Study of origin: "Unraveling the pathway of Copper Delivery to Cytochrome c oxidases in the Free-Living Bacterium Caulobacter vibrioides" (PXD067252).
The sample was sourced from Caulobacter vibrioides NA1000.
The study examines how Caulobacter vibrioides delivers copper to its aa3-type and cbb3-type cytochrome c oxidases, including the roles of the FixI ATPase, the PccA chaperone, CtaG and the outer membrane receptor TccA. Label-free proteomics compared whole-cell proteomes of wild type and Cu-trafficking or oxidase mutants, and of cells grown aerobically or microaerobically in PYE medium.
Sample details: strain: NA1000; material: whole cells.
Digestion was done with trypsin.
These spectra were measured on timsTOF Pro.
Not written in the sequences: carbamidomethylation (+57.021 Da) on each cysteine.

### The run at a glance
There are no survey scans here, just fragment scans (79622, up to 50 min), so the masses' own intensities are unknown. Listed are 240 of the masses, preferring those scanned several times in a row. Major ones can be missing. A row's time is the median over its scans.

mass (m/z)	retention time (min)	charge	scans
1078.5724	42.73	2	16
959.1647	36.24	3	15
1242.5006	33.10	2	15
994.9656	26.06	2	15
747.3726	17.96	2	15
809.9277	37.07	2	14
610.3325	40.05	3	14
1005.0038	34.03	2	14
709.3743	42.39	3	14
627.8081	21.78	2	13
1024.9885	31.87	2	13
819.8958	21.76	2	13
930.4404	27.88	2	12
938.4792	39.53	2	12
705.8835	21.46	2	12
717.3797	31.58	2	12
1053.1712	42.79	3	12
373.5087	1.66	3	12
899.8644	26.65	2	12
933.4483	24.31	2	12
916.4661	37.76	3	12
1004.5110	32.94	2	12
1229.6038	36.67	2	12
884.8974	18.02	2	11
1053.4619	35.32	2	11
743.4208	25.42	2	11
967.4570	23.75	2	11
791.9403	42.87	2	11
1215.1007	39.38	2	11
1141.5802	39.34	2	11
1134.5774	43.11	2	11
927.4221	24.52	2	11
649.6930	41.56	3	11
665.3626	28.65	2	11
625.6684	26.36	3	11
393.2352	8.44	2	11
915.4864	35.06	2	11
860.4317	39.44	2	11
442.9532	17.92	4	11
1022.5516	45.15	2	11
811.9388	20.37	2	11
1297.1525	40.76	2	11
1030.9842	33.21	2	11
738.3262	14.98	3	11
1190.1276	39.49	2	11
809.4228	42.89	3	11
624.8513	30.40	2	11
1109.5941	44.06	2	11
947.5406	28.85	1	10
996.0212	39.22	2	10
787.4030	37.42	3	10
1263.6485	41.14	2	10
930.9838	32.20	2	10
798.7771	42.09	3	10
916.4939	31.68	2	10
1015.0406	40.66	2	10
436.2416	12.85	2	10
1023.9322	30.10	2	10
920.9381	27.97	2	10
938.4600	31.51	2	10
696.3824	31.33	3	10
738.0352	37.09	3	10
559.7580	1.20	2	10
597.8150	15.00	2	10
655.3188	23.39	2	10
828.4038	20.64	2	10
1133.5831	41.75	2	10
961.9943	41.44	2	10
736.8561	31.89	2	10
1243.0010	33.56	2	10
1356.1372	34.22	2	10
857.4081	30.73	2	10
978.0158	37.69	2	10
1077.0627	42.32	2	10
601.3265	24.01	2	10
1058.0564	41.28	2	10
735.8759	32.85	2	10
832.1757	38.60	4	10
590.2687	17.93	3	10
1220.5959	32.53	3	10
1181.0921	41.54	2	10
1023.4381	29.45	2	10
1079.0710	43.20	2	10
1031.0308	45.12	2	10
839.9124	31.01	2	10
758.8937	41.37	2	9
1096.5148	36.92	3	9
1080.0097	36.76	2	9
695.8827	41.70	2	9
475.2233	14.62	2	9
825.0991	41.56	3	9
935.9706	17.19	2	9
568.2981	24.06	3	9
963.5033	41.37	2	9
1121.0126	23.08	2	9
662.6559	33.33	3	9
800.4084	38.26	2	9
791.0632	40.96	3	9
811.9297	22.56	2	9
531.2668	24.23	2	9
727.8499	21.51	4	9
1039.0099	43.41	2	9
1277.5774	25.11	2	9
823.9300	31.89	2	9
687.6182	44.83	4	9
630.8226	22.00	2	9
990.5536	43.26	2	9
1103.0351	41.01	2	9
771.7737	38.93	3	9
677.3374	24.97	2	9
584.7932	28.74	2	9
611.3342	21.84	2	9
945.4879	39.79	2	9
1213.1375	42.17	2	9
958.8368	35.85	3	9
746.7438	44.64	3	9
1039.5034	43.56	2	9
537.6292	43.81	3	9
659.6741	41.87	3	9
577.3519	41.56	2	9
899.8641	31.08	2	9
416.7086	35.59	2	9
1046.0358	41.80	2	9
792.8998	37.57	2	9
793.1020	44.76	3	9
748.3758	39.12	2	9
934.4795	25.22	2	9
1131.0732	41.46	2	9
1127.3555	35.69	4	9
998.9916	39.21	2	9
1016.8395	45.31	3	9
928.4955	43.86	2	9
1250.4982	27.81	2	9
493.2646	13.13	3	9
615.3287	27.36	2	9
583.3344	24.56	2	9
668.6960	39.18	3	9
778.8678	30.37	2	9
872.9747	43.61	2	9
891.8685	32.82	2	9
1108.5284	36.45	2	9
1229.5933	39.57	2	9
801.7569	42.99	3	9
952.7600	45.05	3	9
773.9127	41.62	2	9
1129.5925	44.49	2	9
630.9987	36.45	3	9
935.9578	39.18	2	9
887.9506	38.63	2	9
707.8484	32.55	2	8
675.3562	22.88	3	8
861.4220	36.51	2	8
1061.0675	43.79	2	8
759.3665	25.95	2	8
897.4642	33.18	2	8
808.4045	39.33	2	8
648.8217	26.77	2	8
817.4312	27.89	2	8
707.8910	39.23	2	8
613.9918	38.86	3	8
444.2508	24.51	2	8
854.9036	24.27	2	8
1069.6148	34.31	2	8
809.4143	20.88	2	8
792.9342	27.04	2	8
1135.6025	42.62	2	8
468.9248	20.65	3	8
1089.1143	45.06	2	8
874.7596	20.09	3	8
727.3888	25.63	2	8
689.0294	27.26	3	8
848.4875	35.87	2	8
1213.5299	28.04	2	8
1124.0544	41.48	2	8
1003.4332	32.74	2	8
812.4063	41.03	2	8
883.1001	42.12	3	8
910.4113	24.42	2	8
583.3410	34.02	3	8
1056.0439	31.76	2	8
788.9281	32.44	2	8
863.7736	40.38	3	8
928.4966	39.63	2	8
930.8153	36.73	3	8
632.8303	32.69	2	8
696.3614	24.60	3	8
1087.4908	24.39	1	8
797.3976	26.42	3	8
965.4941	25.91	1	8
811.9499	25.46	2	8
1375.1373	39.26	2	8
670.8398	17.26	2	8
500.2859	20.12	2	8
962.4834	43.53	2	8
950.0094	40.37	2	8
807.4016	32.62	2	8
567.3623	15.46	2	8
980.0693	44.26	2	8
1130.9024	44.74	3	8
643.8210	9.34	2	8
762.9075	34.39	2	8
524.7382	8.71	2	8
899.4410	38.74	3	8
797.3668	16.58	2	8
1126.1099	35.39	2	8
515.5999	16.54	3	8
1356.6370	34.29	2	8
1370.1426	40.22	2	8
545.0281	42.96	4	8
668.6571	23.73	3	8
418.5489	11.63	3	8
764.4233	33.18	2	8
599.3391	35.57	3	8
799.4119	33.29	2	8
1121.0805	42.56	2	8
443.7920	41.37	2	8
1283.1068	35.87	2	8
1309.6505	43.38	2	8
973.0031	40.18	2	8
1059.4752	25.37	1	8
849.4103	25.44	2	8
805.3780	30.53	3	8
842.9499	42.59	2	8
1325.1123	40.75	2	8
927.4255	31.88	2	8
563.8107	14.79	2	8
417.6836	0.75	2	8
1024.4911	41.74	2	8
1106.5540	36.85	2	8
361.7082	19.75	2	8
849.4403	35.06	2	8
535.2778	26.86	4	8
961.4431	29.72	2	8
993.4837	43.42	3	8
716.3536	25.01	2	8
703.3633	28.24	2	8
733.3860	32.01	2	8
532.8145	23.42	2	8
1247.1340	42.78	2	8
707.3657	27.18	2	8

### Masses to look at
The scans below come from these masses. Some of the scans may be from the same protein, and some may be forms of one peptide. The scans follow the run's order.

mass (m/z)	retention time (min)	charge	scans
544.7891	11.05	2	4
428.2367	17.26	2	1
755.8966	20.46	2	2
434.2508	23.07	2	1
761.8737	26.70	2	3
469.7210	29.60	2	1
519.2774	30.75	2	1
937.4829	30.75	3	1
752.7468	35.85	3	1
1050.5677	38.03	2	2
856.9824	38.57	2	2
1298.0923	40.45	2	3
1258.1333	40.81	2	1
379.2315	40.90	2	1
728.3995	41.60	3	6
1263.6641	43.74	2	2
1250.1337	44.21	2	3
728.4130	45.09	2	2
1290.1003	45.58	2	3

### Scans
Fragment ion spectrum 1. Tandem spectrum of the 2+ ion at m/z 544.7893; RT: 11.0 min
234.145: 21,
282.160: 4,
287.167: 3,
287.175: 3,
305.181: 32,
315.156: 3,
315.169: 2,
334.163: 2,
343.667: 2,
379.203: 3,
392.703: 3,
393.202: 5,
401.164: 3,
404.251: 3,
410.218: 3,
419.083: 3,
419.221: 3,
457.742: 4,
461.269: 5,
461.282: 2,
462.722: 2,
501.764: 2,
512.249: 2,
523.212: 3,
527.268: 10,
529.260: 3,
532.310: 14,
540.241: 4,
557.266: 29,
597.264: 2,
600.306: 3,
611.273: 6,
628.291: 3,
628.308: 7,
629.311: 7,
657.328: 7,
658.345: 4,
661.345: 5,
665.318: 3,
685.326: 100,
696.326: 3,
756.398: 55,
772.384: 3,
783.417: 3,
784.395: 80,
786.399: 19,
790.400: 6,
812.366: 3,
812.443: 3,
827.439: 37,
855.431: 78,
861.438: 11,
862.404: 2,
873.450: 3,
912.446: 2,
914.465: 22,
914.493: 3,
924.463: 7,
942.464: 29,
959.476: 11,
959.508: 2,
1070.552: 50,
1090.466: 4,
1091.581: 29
Annotated peaks: y2 +SK (234.145), y3 +A (305.181), y4 +V (404.251), y5 +G (461.269), y6 +A (532.310), y7 +E (661.345), y8 +E (790.400), y9 +A (861.438), b5 (557.266), b6 +A (628.308), b7 +G (685.326), b8 +V (784.395), b8²⁺ (392.703), b9 +A (855.431), b10 +S (942.464), y3-H2O (287.175), y8-H2O (772.384), b3-NH3 (282.160), b4-H2O (410.218), b5-NH3 (540.241), b6-NH3 (611.273), b7-H2O²⁺ (334.163), b9-H2O²⁺ (419.221), b10-H2O (924.463), b10-H2O²⁺ (462.722), a6 (600.306), a7 (657.328), a8 (756.398), a9 (827.439), a10 (914.465), internal AEEA (401.164)
Ranked matches:
- ARAEEAGVASK, 0.99
From: Ribonuclease D (rnd, A0A0H3CAA2)

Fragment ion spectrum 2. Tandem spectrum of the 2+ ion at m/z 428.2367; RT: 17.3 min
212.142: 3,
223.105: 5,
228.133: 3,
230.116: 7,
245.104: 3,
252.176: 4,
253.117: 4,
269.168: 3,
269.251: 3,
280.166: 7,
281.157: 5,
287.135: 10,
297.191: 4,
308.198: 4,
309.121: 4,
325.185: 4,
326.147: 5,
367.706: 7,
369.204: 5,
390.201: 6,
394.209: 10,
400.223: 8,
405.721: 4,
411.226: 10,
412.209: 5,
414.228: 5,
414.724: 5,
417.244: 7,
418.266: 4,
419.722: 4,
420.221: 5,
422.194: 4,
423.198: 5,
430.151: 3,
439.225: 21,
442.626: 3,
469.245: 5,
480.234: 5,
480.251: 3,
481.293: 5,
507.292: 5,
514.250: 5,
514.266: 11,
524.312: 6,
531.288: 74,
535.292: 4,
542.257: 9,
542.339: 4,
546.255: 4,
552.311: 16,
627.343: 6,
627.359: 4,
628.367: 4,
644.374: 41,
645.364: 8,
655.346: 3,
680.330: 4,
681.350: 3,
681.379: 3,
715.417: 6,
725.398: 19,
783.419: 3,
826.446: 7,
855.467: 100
Annotated peaks: -
Ranked matches: no confident match

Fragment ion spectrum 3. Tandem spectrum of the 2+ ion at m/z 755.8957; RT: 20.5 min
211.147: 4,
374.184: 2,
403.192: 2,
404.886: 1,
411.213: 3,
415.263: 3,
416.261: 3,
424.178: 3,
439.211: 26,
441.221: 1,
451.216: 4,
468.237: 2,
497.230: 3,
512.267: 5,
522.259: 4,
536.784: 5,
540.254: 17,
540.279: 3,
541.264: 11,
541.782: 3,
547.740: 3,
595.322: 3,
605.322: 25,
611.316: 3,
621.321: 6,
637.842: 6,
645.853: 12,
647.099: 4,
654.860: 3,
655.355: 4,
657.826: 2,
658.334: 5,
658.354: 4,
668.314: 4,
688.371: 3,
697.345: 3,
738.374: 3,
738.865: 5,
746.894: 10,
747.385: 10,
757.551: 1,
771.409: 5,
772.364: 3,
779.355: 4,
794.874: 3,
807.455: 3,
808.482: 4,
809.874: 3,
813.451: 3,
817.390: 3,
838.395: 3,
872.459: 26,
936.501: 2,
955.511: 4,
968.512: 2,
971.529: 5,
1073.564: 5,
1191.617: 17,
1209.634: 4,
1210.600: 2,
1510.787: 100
Annotated peaks: y6 (658.334), y7 +L (771.409), y8 +T (872.459), y9 +V (971.529), y10²⁺ +T (536.784), y11 +H (1209.634), y11²⁺ (605.322), y12²⁺ +V (654.860), b4 (439.211), b5 +T (540.254), y4-NH3 (403.192), y11-H2O (1191.617), y12-H2O²⁺ (645.853), b5-H2O (522.259), b6-H2O (621.321), b9-H2O (936.501), b10-H2O (1073.564), a5 (512.267), precursor-H2O²⁺ (746.894), precursor-NH3²⁺ (747.385), precursor (1510.787)
Ranked matches:
- AMVHTVTLTHSSAR, 0.99
From: Type II secretion pathway protein D (pulD, A0A0H3C3Y1)

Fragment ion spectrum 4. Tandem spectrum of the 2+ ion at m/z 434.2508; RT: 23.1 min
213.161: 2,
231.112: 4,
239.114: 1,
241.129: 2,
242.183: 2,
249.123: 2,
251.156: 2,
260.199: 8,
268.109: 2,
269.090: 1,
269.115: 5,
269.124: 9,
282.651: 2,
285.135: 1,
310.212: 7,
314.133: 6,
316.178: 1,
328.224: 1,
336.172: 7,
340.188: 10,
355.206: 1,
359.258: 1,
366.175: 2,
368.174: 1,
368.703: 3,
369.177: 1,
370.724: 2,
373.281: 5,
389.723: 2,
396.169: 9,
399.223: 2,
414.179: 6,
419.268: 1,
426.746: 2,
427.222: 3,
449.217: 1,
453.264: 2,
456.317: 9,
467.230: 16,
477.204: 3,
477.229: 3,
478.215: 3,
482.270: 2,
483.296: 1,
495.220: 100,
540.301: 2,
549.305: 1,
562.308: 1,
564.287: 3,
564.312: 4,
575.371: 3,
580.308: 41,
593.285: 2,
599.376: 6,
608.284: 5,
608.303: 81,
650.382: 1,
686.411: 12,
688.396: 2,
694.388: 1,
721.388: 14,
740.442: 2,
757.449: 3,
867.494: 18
Annotated peaks: -
Ranked matches: no confident match

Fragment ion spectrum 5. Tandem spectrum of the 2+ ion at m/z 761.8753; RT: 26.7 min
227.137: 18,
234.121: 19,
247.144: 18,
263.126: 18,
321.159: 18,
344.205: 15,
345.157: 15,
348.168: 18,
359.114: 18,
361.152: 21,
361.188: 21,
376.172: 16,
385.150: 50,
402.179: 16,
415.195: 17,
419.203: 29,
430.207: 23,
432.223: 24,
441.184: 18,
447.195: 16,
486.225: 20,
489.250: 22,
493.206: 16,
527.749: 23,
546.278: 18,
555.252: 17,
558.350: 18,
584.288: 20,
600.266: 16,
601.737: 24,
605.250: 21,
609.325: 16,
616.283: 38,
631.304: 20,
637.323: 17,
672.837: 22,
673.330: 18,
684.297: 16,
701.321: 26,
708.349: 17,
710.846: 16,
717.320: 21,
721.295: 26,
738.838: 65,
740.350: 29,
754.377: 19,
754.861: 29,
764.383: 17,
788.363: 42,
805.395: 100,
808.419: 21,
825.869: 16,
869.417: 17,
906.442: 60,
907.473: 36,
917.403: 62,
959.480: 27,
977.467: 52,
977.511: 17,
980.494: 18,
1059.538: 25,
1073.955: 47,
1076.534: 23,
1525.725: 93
Annotated peaks: y7 (708.349), y8 +P (805.395), y9 +T (906.442), y10 +A (977.467), y10²⁺ (489.250), y11 +V (1076.534), b4 (447.195), b5 +V (546.278), y2-NH3 (321.159), y8-NH3 (788.363), y10-H2O (959.480), y11-NH3 (1059.538), b6-NH3 (600.266), b7-NH3 (701.321), b9-NH3 (869.417), a4 (419.203), internal NFV (361.188), internal NFVA (432.223)
Ranked matches:
- ANNFVATPAGNGAYR, 0.90
From: Type II secretion pathway protein D (pulD, A0A0H3C3Y1)

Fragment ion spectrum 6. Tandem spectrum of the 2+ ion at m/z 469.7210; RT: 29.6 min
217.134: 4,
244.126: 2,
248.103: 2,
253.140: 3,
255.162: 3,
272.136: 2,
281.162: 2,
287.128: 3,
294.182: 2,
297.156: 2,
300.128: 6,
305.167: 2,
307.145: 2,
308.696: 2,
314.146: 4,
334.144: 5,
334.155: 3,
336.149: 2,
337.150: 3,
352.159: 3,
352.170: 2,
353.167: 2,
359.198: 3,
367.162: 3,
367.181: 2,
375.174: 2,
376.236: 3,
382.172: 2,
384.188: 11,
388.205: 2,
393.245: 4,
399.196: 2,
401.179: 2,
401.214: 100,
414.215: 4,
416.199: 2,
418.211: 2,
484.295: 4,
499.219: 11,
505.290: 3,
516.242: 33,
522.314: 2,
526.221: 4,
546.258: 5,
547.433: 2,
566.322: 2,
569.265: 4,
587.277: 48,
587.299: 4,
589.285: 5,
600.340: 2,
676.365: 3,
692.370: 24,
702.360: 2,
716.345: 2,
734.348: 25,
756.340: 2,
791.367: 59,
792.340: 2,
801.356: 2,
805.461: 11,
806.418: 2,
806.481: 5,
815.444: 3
Annotated peaks: y3 +PER (401.214), y4 +D (516.242), y5 +A (587.277), y6 +F (734.348), y7 +G (791.367), y3-NH3 (384.188), y4-NH3 (499.219), y5-H2O (569.265), b3-H2O (334.155)
Ranked matches:
- FGFADPER, 0.99
From: Methyltransferase (CCNA_03610, A0A0H3CDJ7)

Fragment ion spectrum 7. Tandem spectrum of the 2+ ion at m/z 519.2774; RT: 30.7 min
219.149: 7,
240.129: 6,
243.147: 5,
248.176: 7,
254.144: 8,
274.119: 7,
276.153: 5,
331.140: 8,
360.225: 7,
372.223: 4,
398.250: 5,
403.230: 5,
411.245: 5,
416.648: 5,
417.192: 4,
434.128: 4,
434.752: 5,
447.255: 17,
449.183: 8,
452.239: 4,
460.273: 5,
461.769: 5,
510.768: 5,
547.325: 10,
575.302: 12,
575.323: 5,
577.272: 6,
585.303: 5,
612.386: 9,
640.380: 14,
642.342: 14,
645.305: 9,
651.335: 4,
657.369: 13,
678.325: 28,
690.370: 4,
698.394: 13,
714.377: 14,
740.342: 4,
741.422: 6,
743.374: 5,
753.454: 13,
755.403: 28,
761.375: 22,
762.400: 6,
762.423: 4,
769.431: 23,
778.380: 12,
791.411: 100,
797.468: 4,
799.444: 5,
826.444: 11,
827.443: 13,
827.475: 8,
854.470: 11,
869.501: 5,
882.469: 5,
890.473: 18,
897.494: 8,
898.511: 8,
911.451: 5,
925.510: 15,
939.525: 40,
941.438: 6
Annotated peaks: y4 (447.255), y6 +CA (678.325), y7 +L (791.411), y8 +V (890.473), b3 +FVL (360.225), b6 +CAV (690.370), y2-H2O (243.147), a2 (219.149), precursor-NH3²⁺ (510.768)
Ranked matches:
- FVLCAVSNK, 0.99
From: DUF2093 domain-containing protein (CCNA_02330, A0A0H3CA61)

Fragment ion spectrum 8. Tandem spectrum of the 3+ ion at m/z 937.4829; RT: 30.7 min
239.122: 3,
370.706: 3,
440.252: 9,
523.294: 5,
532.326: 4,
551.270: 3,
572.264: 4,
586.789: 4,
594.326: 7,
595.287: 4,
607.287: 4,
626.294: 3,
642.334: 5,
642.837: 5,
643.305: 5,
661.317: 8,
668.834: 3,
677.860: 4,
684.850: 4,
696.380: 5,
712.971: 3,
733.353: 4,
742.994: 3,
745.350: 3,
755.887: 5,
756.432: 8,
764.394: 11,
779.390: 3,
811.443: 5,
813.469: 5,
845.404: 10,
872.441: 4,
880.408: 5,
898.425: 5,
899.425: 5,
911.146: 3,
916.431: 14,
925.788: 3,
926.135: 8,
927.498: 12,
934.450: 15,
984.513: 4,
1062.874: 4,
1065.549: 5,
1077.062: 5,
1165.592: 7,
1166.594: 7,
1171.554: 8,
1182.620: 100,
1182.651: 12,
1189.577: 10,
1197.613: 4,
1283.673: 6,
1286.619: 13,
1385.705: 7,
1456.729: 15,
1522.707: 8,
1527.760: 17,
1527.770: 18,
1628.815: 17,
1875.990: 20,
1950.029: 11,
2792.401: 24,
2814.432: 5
Annotated peaks: y7 (756.432), y8 +G (813.469), y9 +N (927.498), y12 +PSA (1182.620), y13 +T (1283.673), y13²⁺ (642.334), y14²⁺ +A (677.860), y17²⁺ +PVA (811.443), b8 (661.317), b11 +TTA (934.450), b14 +PSA (1189.577), b15 +P (1286.619), b16 +V (1385.705), b17 +A (1456.729), b18 +A (1527.770), b19 +T (1628.815), y12-NH3 (1165.592), b7-H2O (572.264), b8-H2O (643.305), b10-H2O (845.404), b11-H2O (916.431), b14-H2O (1171.554), internal PVAAT (440.252), y13²⁺+i (642.837), y12-NH3+i (1166.594)
Ranked matches:
- TATGASTATTAPSAPVAATPSANGPQATIAR, 0.90
From: Type II secretion pathway protein D (pulD, A0A0H3C3Y1)

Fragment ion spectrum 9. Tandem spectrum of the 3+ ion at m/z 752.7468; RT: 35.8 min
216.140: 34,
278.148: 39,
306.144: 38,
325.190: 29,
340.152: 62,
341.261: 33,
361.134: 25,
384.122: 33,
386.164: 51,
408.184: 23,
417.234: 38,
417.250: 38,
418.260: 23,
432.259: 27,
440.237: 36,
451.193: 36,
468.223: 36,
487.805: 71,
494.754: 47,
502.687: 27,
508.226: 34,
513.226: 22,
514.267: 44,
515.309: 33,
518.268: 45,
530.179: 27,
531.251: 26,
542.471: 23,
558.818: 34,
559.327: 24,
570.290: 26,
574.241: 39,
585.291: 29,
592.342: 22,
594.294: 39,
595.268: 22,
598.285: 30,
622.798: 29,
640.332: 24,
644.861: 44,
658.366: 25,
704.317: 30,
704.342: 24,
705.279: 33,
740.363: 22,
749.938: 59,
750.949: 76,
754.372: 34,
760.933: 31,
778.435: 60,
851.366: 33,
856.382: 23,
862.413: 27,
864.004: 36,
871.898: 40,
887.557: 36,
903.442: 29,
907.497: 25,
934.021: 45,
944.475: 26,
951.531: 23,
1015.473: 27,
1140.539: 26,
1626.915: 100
Annotated peaks: y3 +NKR (417.250), y10²⁺ (558.818), y14²⁺ (749.938), y15²⁺ +G (778.435), y16 +A (1626.915), b5 (531.251), b3-NH3 (340.152), b5-H2O (513.226), b8-H2O (740.363)
Ranked matches:
- QEVSSVAGPVSVGSSELIINKR, 0.90
From: Type II secretion pathway protein D (pulD, A0A0H3C3Y1)

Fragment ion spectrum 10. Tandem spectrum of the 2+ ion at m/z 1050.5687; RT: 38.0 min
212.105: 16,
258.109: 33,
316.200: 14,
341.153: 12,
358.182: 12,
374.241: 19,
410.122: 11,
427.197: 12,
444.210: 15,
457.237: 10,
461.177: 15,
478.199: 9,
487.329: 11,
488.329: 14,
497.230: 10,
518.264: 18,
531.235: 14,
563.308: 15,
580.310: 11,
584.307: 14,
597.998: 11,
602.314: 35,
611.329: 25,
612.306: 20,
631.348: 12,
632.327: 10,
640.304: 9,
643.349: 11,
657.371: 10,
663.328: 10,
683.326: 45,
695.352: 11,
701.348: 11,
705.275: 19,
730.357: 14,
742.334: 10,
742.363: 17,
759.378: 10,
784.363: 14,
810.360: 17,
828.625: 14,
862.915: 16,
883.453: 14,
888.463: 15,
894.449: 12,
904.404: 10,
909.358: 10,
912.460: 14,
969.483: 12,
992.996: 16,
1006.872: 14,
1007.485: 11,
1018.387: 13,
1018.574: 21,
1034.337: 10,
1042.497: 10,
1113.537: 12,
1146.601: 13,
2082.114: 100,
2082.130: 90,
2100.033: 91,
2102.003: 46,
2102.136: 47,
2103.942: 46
Annotated peaks: y3 +INK (374.241), y4 +I (487.329), b2 +QE (258.109), b4 +VS (444.210), b7 +SVA (701.348), b6-H2O (612.306)
Ranked matches:
- QEVSSVAGPVSVGSSELIINK, 0.90
From: Type II secretion pathway protein D (pulD, A0A0H3C3Y1)

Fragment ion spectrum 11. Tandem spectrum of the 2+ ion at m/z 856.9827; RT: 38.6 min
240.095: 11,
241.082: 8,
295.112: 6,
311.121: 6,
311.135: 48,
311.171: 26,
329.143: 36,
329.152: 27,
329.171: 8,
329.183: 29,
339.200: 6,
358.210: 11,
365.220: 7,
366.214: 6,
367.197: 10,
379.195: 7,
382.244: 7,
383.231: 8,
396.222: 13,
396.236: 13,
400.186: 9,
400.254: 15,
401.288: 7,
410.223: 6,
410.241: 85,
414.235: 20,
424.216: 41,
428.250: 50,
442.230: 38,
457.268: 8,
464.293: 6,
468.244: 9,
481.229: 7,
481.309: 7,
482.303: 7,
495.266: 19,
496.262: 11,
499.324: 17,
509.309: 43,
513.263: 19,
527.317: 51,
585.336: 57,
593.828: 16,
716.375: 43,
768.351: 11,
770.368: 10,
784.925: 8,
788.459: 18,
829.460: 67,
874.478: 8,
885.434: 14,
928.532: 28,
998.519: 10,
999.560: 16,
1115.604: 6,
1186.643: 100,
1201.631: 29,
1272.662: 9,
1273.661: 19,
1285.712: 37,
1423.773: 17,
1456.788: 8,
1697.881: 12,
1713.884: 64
Annotated peaks: y3 +LLR (401.288), y7 (788.459), y11 (1186.643), y11²⁺ (593.828), y12 +V (1285.712), b4 (329.183), b5 +V (428.250), b6 +V (527.317), b4-H2O (311.171), b5-H2O (410.241), b6-H2O (509.309), a5 (400.254), a6 (499.324), internal NSVL (414.235)
Ranked matches:
- GAVTVVPVDSSNSVLLR, 0.90
From: Type II secretion pathway protein D (pulD, A0A0H3C3Y1)
Probable co-eluting peptide: EQALASDAVLMGAVGGPK (2+, m/z 857.45): b3 (329.143), y4 (358.210), b4 (442.230), b5 (513.263), y7 (585.336), y8 (716.375), y9 (829.460), b9 (885.434), y10 (928.532), b10 (998.519), y11 (999.560), y13 (1201.631), y14 (1272.662), y16 (1456.788)

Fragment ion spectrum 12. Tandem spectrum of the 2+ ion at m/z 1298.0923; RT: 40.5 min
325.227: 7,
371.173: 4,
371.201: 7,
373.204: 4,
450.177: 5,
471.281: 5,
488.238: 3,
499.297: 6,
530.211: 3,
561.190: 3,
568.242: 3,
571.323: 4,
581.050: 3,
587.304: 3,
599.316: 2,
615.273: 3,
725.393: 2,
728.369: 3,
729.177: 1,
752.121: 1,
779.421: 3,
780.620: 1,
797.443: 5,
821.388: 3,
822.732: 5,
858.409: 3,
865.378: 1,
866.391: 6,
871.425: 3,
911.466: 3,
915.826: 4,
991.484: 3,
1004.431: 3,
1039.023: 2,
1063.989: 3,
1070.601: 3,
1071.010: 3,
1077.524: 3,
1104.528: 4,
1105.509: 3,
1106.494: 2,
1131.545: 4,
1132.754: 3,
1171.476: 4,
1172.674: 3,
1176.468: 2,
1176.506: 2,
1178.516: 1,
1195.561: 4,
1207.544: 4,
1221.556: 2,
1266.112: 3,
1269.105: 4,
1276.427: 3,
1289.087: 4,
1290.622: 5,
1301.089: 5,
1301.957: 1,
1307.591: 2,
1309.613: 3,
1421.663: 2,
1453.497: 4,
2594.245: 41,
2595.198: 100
Annotated peaks: y3 +PEK (373.204), y4 +D (488.238), y5 +V (587.304), y7 +YD (865.378), y10 +PAA (1104.528), b3 +LAW (371.201), b5 +VE (599.316), b6 +E (728.369), b8 +EM[+15.9949] (1004.431), b10 +TA (1176.506), a5 (571.323), precursor-H2O²⁺ (1289.087)
Ranked matches:
- LAWVEEEM[+15.9949]TAISDPAAYDVDPEK, 0.90
From: Ribonuclease D (rnd, A0A0H3CAA2)

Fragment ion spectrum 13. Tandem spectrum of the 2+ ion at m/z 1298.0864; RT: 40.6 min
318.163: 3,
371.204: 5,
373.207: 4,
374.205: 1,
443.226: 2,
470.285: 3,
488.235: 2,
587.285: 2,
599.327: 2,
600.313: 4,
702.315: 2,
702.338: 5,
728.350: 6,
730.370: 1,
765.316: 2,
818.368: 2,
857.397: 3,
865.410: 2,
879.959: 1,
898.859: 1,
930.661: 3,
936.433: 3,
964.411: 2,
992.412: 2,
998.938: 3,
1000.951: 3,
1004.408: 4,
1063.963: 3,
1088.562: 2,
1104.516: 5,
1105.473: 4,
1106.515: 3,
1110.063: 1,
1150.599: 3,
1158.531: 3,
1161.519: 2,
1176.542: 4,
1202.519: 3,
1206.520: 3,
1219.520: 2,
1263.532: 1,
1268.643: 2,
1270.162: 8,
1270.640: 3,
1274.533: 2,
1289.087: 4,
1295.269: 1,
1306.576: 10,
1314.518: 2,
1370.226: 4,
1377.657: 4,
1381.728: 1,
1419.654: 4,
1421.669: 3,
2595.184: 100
The same precursor as scan 12 and at about the same time. Shared peaks include that scan's b3, b5, y3, y4 and y10.
Annotated peaks: y3 +PEK (373.207), y4 +D (488.235), y6 +DV (702.338), y7 +Y (865.410), y8 +A (936.433), y10 +PA (1104.516), y12 +SD (1306.576), y13 +I (1419.654), y18²⁺ (998.938), b3 +LAW (371.204), b4 +V (470.285), b5 +E (599.327), b6 +E (728.350), b7 +E (857.397), b9 +M[+15.9949]T (1105.473), b10 +A (1176.542), y11-NH3 (1202.519), b10-H2O (1158.531), precursor-H2O²⁺ (1289.087), precursor (2595.184)
Ranked matches:
- LAWVEEEM[+15.9949]TAISDPAAYDVDPEK, 0.90
From: Ribonuclease D (rnd, A0A0H3CAA2)

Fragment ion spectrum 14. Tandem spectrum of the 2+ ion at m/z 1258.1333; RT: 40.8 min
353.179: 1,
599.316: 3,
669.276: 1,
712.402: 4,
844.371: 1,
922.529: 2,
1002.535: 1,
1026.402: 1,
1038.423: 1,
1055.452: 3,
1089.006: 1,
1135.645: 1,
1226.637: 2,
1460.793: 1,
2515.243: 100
Annotated peaks: y5 (599.316), y6 +L (712.402), y8 +PI (922.529), y11 +AAA (1135.645), y14 +PLD (1460.793), b10 (1055.452), b10-NH3 (1038.423), precursor (2515.243)
Ranked matches:
- GPEDNPM[+15.9949]AQVPLDAAAPILPETPR, 0.60
From: Methyltransferase (CCNA_03610, A0A0H3CDJ7), if the peptide is right

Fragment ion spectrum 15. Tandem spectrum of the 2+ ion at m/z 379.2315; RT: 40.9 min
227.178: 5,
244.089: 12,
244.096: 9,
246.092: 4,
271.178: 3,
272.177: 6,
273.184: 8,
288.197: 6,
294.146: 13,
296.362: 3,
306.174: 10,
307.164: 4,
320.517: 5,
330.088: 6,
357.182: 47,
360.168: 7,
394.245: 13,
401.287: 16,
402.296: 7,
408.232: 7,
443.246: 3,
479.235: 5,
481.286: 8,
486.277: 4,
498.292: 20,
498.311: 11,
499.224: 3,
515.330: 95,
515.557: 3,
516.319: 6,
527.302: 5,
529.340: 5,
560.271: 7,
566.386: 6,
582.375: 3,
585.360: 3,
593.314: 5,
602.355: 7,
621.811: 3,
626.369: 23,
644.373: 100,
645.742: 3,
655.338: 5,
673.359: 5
Annotated peaks: -
Ranked matches: no confident match

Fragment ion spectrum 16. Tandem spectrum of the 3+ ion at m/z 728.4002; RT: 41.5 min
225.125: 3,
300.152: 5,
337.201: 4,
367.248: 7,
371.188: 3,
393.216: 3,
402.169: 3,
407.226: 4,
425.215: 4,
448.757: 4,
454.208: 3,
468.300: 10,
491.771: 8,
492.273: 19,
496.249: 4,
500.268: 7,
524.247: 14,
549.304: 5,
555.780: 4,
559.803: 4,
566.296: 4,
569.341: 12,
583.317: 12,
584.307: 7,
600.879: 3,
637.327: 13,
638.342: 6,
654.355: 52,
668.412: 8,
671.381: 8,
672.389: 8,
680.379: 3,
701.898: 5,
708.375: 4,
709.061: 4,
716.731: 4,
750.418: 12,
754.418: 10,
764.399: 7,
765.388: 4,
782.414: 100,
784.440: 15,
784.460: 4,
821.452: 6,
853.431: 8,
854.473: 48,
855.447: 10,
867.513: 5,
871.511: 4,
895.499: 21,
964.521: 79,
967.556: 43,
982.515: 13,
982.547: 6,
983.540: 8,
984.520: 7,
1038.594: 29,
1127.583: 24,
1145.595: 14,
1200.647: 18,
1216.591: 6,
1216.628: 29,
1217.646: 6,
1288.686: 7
Annotated peaks: y5 (569.341), y6 +V (668.412), y8 +AD (854.473), y9 +L (967.556), y10 +A (1038.594), y12 +SY (1288.686), b3 +RPL (367.248), b4 +T (468.300), b5 +D (583.317), b6 +A (654.355), b7 +Q (782.414), b8 +L (895.499), b9 +S (982.547), b9²⁺ (491.771), b10 +Y (1145.595), b11 +A (1216.628), b5-NH3 (566.296), b6-NH3 (637.327), b7-H2O (764.399), b7-NH3 (765.388), b9-H2O (964.521), b10-H2O (1127.583), a7 (754.418)
Ranked matches:
- RPLTDAQLSYALADVTHLAK, 0.99
From: Ribonuclease D (rnd, A0A0H3CAA2)

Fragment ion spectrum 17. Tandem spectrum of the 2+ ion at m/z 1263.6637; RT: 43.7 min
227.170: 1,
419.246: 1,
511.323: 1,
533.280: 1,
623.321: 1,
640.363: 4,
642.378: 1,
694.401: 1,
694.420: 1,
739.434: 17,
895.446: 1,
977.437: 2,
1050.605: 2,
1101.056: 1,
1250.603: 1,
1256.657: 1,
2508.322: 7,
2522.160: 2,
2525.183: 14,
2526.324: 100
Annotated peaks: y3 +PFR (419.246), y4 +N (533.280), y9 (977.437), y21²⁺ (1101.056), b5 (511.323), b6 +E (640.363), b7 +V (739.434), b10 +PIT (1050.605), precursor (2526.324)
Ranked matches:
- ILVGQEVPITTGEVLGDSNANPFR, 0.90
From: Type II secretion pathway protein D (pulD, A0A0H3C3Y1)

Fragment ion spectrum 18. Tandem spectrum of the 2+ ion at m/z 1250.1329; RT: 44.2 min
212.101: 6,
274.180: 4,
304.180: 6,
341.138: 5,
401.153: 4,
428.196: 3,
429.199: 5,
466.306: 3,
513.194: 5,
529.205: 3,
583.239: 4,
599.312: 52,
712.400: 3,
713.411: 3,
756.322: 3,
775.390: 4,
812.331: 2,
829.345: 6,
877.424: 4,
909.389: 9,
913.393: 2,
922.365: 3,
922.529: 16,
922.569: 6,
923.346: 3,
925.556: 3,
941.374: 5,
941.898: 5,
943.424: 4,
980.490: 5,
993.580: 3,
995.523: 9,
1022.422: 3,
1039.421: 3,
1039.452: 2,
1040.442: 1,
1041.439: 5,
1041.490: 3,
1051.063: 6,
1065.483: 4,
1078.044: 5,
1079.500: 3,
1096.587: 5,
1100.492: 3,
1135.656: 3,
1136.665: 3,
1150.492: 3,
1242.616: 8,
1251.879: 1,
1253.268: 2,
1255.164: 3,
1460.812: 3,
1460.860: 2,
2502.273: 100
Annotated peaks: y5 (599.312), y6 +L (712.400), y8 +PI (922.529), y9 +A (993.580), y11 +AA (1135.656), y14 +PLD (1460.812), y20²⁺ (1051.063), b5 (513.194), b8 +PMA (812.331), b10 +QV (1039.452), b9-H2O (922.365), b9-NH3 (923.346), b10-NH3 (1022.422), internal PMAQ (428.196), y11+i (1136.665)
Ranked matches:
- GPEDNPMAQVPLDAAAPILPETPR, 0.90
From: Methyltransferase (CCNA_03610, A0A0H3CDJ7)

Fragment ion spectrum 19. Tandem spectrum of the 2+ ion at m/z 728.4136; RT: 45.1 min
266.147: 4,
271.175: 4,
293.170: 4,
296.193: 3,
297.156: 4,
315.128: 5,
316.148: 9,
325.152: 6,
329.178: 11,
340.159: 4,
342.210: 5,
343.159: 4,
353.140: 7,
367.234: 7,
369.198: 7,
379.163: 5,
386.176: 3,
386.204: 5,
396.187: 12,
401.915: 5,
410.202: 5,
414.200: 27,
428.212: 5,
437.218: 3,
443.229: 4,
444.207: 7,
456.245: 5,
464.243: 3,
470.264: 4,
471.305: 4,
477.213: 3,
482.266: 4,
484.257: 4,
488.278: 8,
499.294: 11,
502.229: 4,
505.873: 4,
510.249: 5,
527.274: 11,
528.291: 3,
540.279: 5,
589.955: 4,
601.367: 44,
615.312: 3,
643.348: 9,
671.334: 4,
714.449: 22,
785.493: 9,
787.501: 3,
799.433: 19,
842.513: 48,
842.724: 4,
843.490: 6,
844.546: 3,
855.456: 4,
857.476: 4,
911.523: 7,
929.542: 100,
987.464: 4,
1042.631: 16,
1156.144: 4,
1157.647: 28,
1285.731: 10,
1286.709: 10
Annotated peaks: y4 (488.278), y5 +L (601.367), y6 +L (714.449), y7 +A (785.493), y8 +G (842.513), y9 +S (929.542), y10 +I (1042.631), y11 +D (1157.647), y13 +GA (1285.731), y13²⁺ (643.348), b5 (414.200), b6 +I (527.274), b8 +SG (671.334), b10 +AL (855.456), y3-NH3 (342.210), y4-H2O (470.264), y9-H2O (911.523), b5-H2O (396.187), a5 (386.204), internal DIS (316.148), internal VGAD (343.159)
Ranked matches:
- AVGADISGALLELAR, 0.99
From: Methyltransferase (CCNA_03610, A0A0H3CDJ7)

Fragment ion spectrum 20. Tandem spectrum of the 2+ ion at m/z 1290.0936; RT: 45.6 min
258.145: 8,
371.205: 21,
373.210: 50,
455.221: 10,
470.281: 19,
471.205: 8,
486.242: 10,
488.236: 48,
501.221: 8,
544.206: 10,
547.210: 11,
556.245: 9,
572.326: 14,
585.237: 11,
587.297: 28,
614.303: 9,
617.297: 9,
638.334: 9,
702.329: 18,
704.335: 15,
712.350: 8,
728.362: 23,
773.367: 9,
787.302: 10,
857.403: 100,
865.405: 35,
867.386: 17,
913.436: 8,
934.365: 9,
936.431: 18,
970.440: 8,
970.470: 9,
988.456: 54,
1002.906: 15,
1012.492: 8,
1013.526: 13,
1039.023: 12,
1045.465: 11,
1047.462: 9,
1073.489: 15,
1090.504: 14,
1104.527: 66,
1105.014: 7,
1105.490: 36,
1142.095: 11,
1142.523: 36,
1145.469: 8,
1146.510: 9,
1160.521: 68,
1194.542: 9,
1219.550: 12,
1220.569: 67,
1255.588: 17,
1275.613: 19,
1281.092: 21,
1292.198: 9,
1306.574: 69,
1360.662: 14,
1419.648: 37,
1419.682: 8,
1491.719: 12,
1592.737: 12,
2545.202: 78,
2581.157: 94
Relative to scan 13, the neutral mass is about 15.99 Da lighter. Recurring here: scan 13's y3, y4, y6, y7, y8, y10, y12 and y13.
Annotated peaks: y3 +PEK (373.210), y4 +D (488.236), y5 +V (587.297), y6 +D (702.329), y7 +Y (865.405), y8 +A (936.431), y10 +PA (1104.527), y11 +D (1219.550), y12 +S (1306.574), y13 +I (1419.648), y20²⁺ (1105.014), b3 +LAW (371.205), b4 +V (470.281), b6 +EE (728.362), b7 +E (857.403), b8 +M (988.456), b10 +TA (1160.521), b12 +IS (1360.662), y2-H2O (258.145), y4-NH3 (471.205), b8-H2O (970.440), b10-H2O (1142.523), b11-H2O (1255.588), precursor-H2O²⁺ (1281.092), internal PAAYDV (617.297)
Ranked matches:
- LAWVEEEMTAISDPAAYDVDPEK, 0.99
From: Ribonuclease D (rnd, A0A0H3CAA2)

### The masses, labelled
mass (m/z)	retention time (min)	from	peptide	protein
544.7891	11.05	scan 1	ARAEEAGVASK	rnd
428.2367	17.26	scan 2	unlabelled	-
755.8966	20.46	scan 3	AMVHTVTLTHSSAR	pulD
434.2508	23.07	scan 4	unlabelled	-
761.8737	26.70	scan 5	ANNFVATPAGNGAYR	pulD
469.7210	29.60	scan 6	FGFADPER	Methyltransferase (A0A0H3CDJ7)
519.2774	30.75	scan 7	FVLCAVSNK	DUF2093 domain-containing protein (A0A0H3CA61)
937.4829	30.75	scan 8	TATGASTATTAPSAPVAATPSANGPQATIAR	pulD
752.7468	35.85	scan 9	QEVSSVAGPVSVGSSELIINKR	pulD
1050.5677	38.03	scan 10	QEVSSVAGPVSVGSSELIINK	pulD
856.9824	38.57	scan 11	GAVTVVPVDSSNSVLLR	pulD
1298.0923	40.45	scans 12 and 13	LAWVEEEM[+15.9949]TAISDPAAYDVDPEK	rnd
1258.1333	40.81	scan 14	GPEDNPM[+15.9949]AQVPLDAAAPILPETPR (uncertain)	Methyltransferase (A0A0H3CDJ7), if the peptide is right
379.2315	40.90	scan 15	unlabelled	-
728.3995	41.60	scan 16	RPLTDAQLSYALADVTHLAK	rnd
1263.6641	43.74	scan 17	ILVGQEVPITTGEVLGDSNANPFR	pulD
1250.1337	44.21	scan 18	GPEDNPMAQVPLDAAAPILPETPR	Methyltransferase (A0A0H3CDJ7)
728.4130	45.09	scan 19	AVGADISGALLELAR	Methyltransferase (A0A0H3CDJ7)
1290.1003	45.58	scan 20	LAWVEEEMTAISDPAAYDVDPEK	rnd

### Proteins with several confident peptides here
- Scans 1, 12, 13, 16 and 20: 3 peptides of Ribonuclease D (rnd, A0A0H3CAA2). These scans cover residues 140-159, 174-196 and 316-326 of its 389 residues.
- Scans 3, 5, 8, 9, 10, 11 and 17: 7 peptides of Type II secretion pathway protein D (pulD, A0A0H3C3Y1). These scans cover residues 92-106, 186-199, 221-237, 304-334, 491-514 and 543-564 of its 687 residues.
- Scans 6, 18 and 19: 3 peptides of Methyltransferase (CCNA_03610, A0A0H3CDJ7). These scans cover residues 73-87, 153-176 and 185-192 of its 276 residues. Scan 14 may belong here too.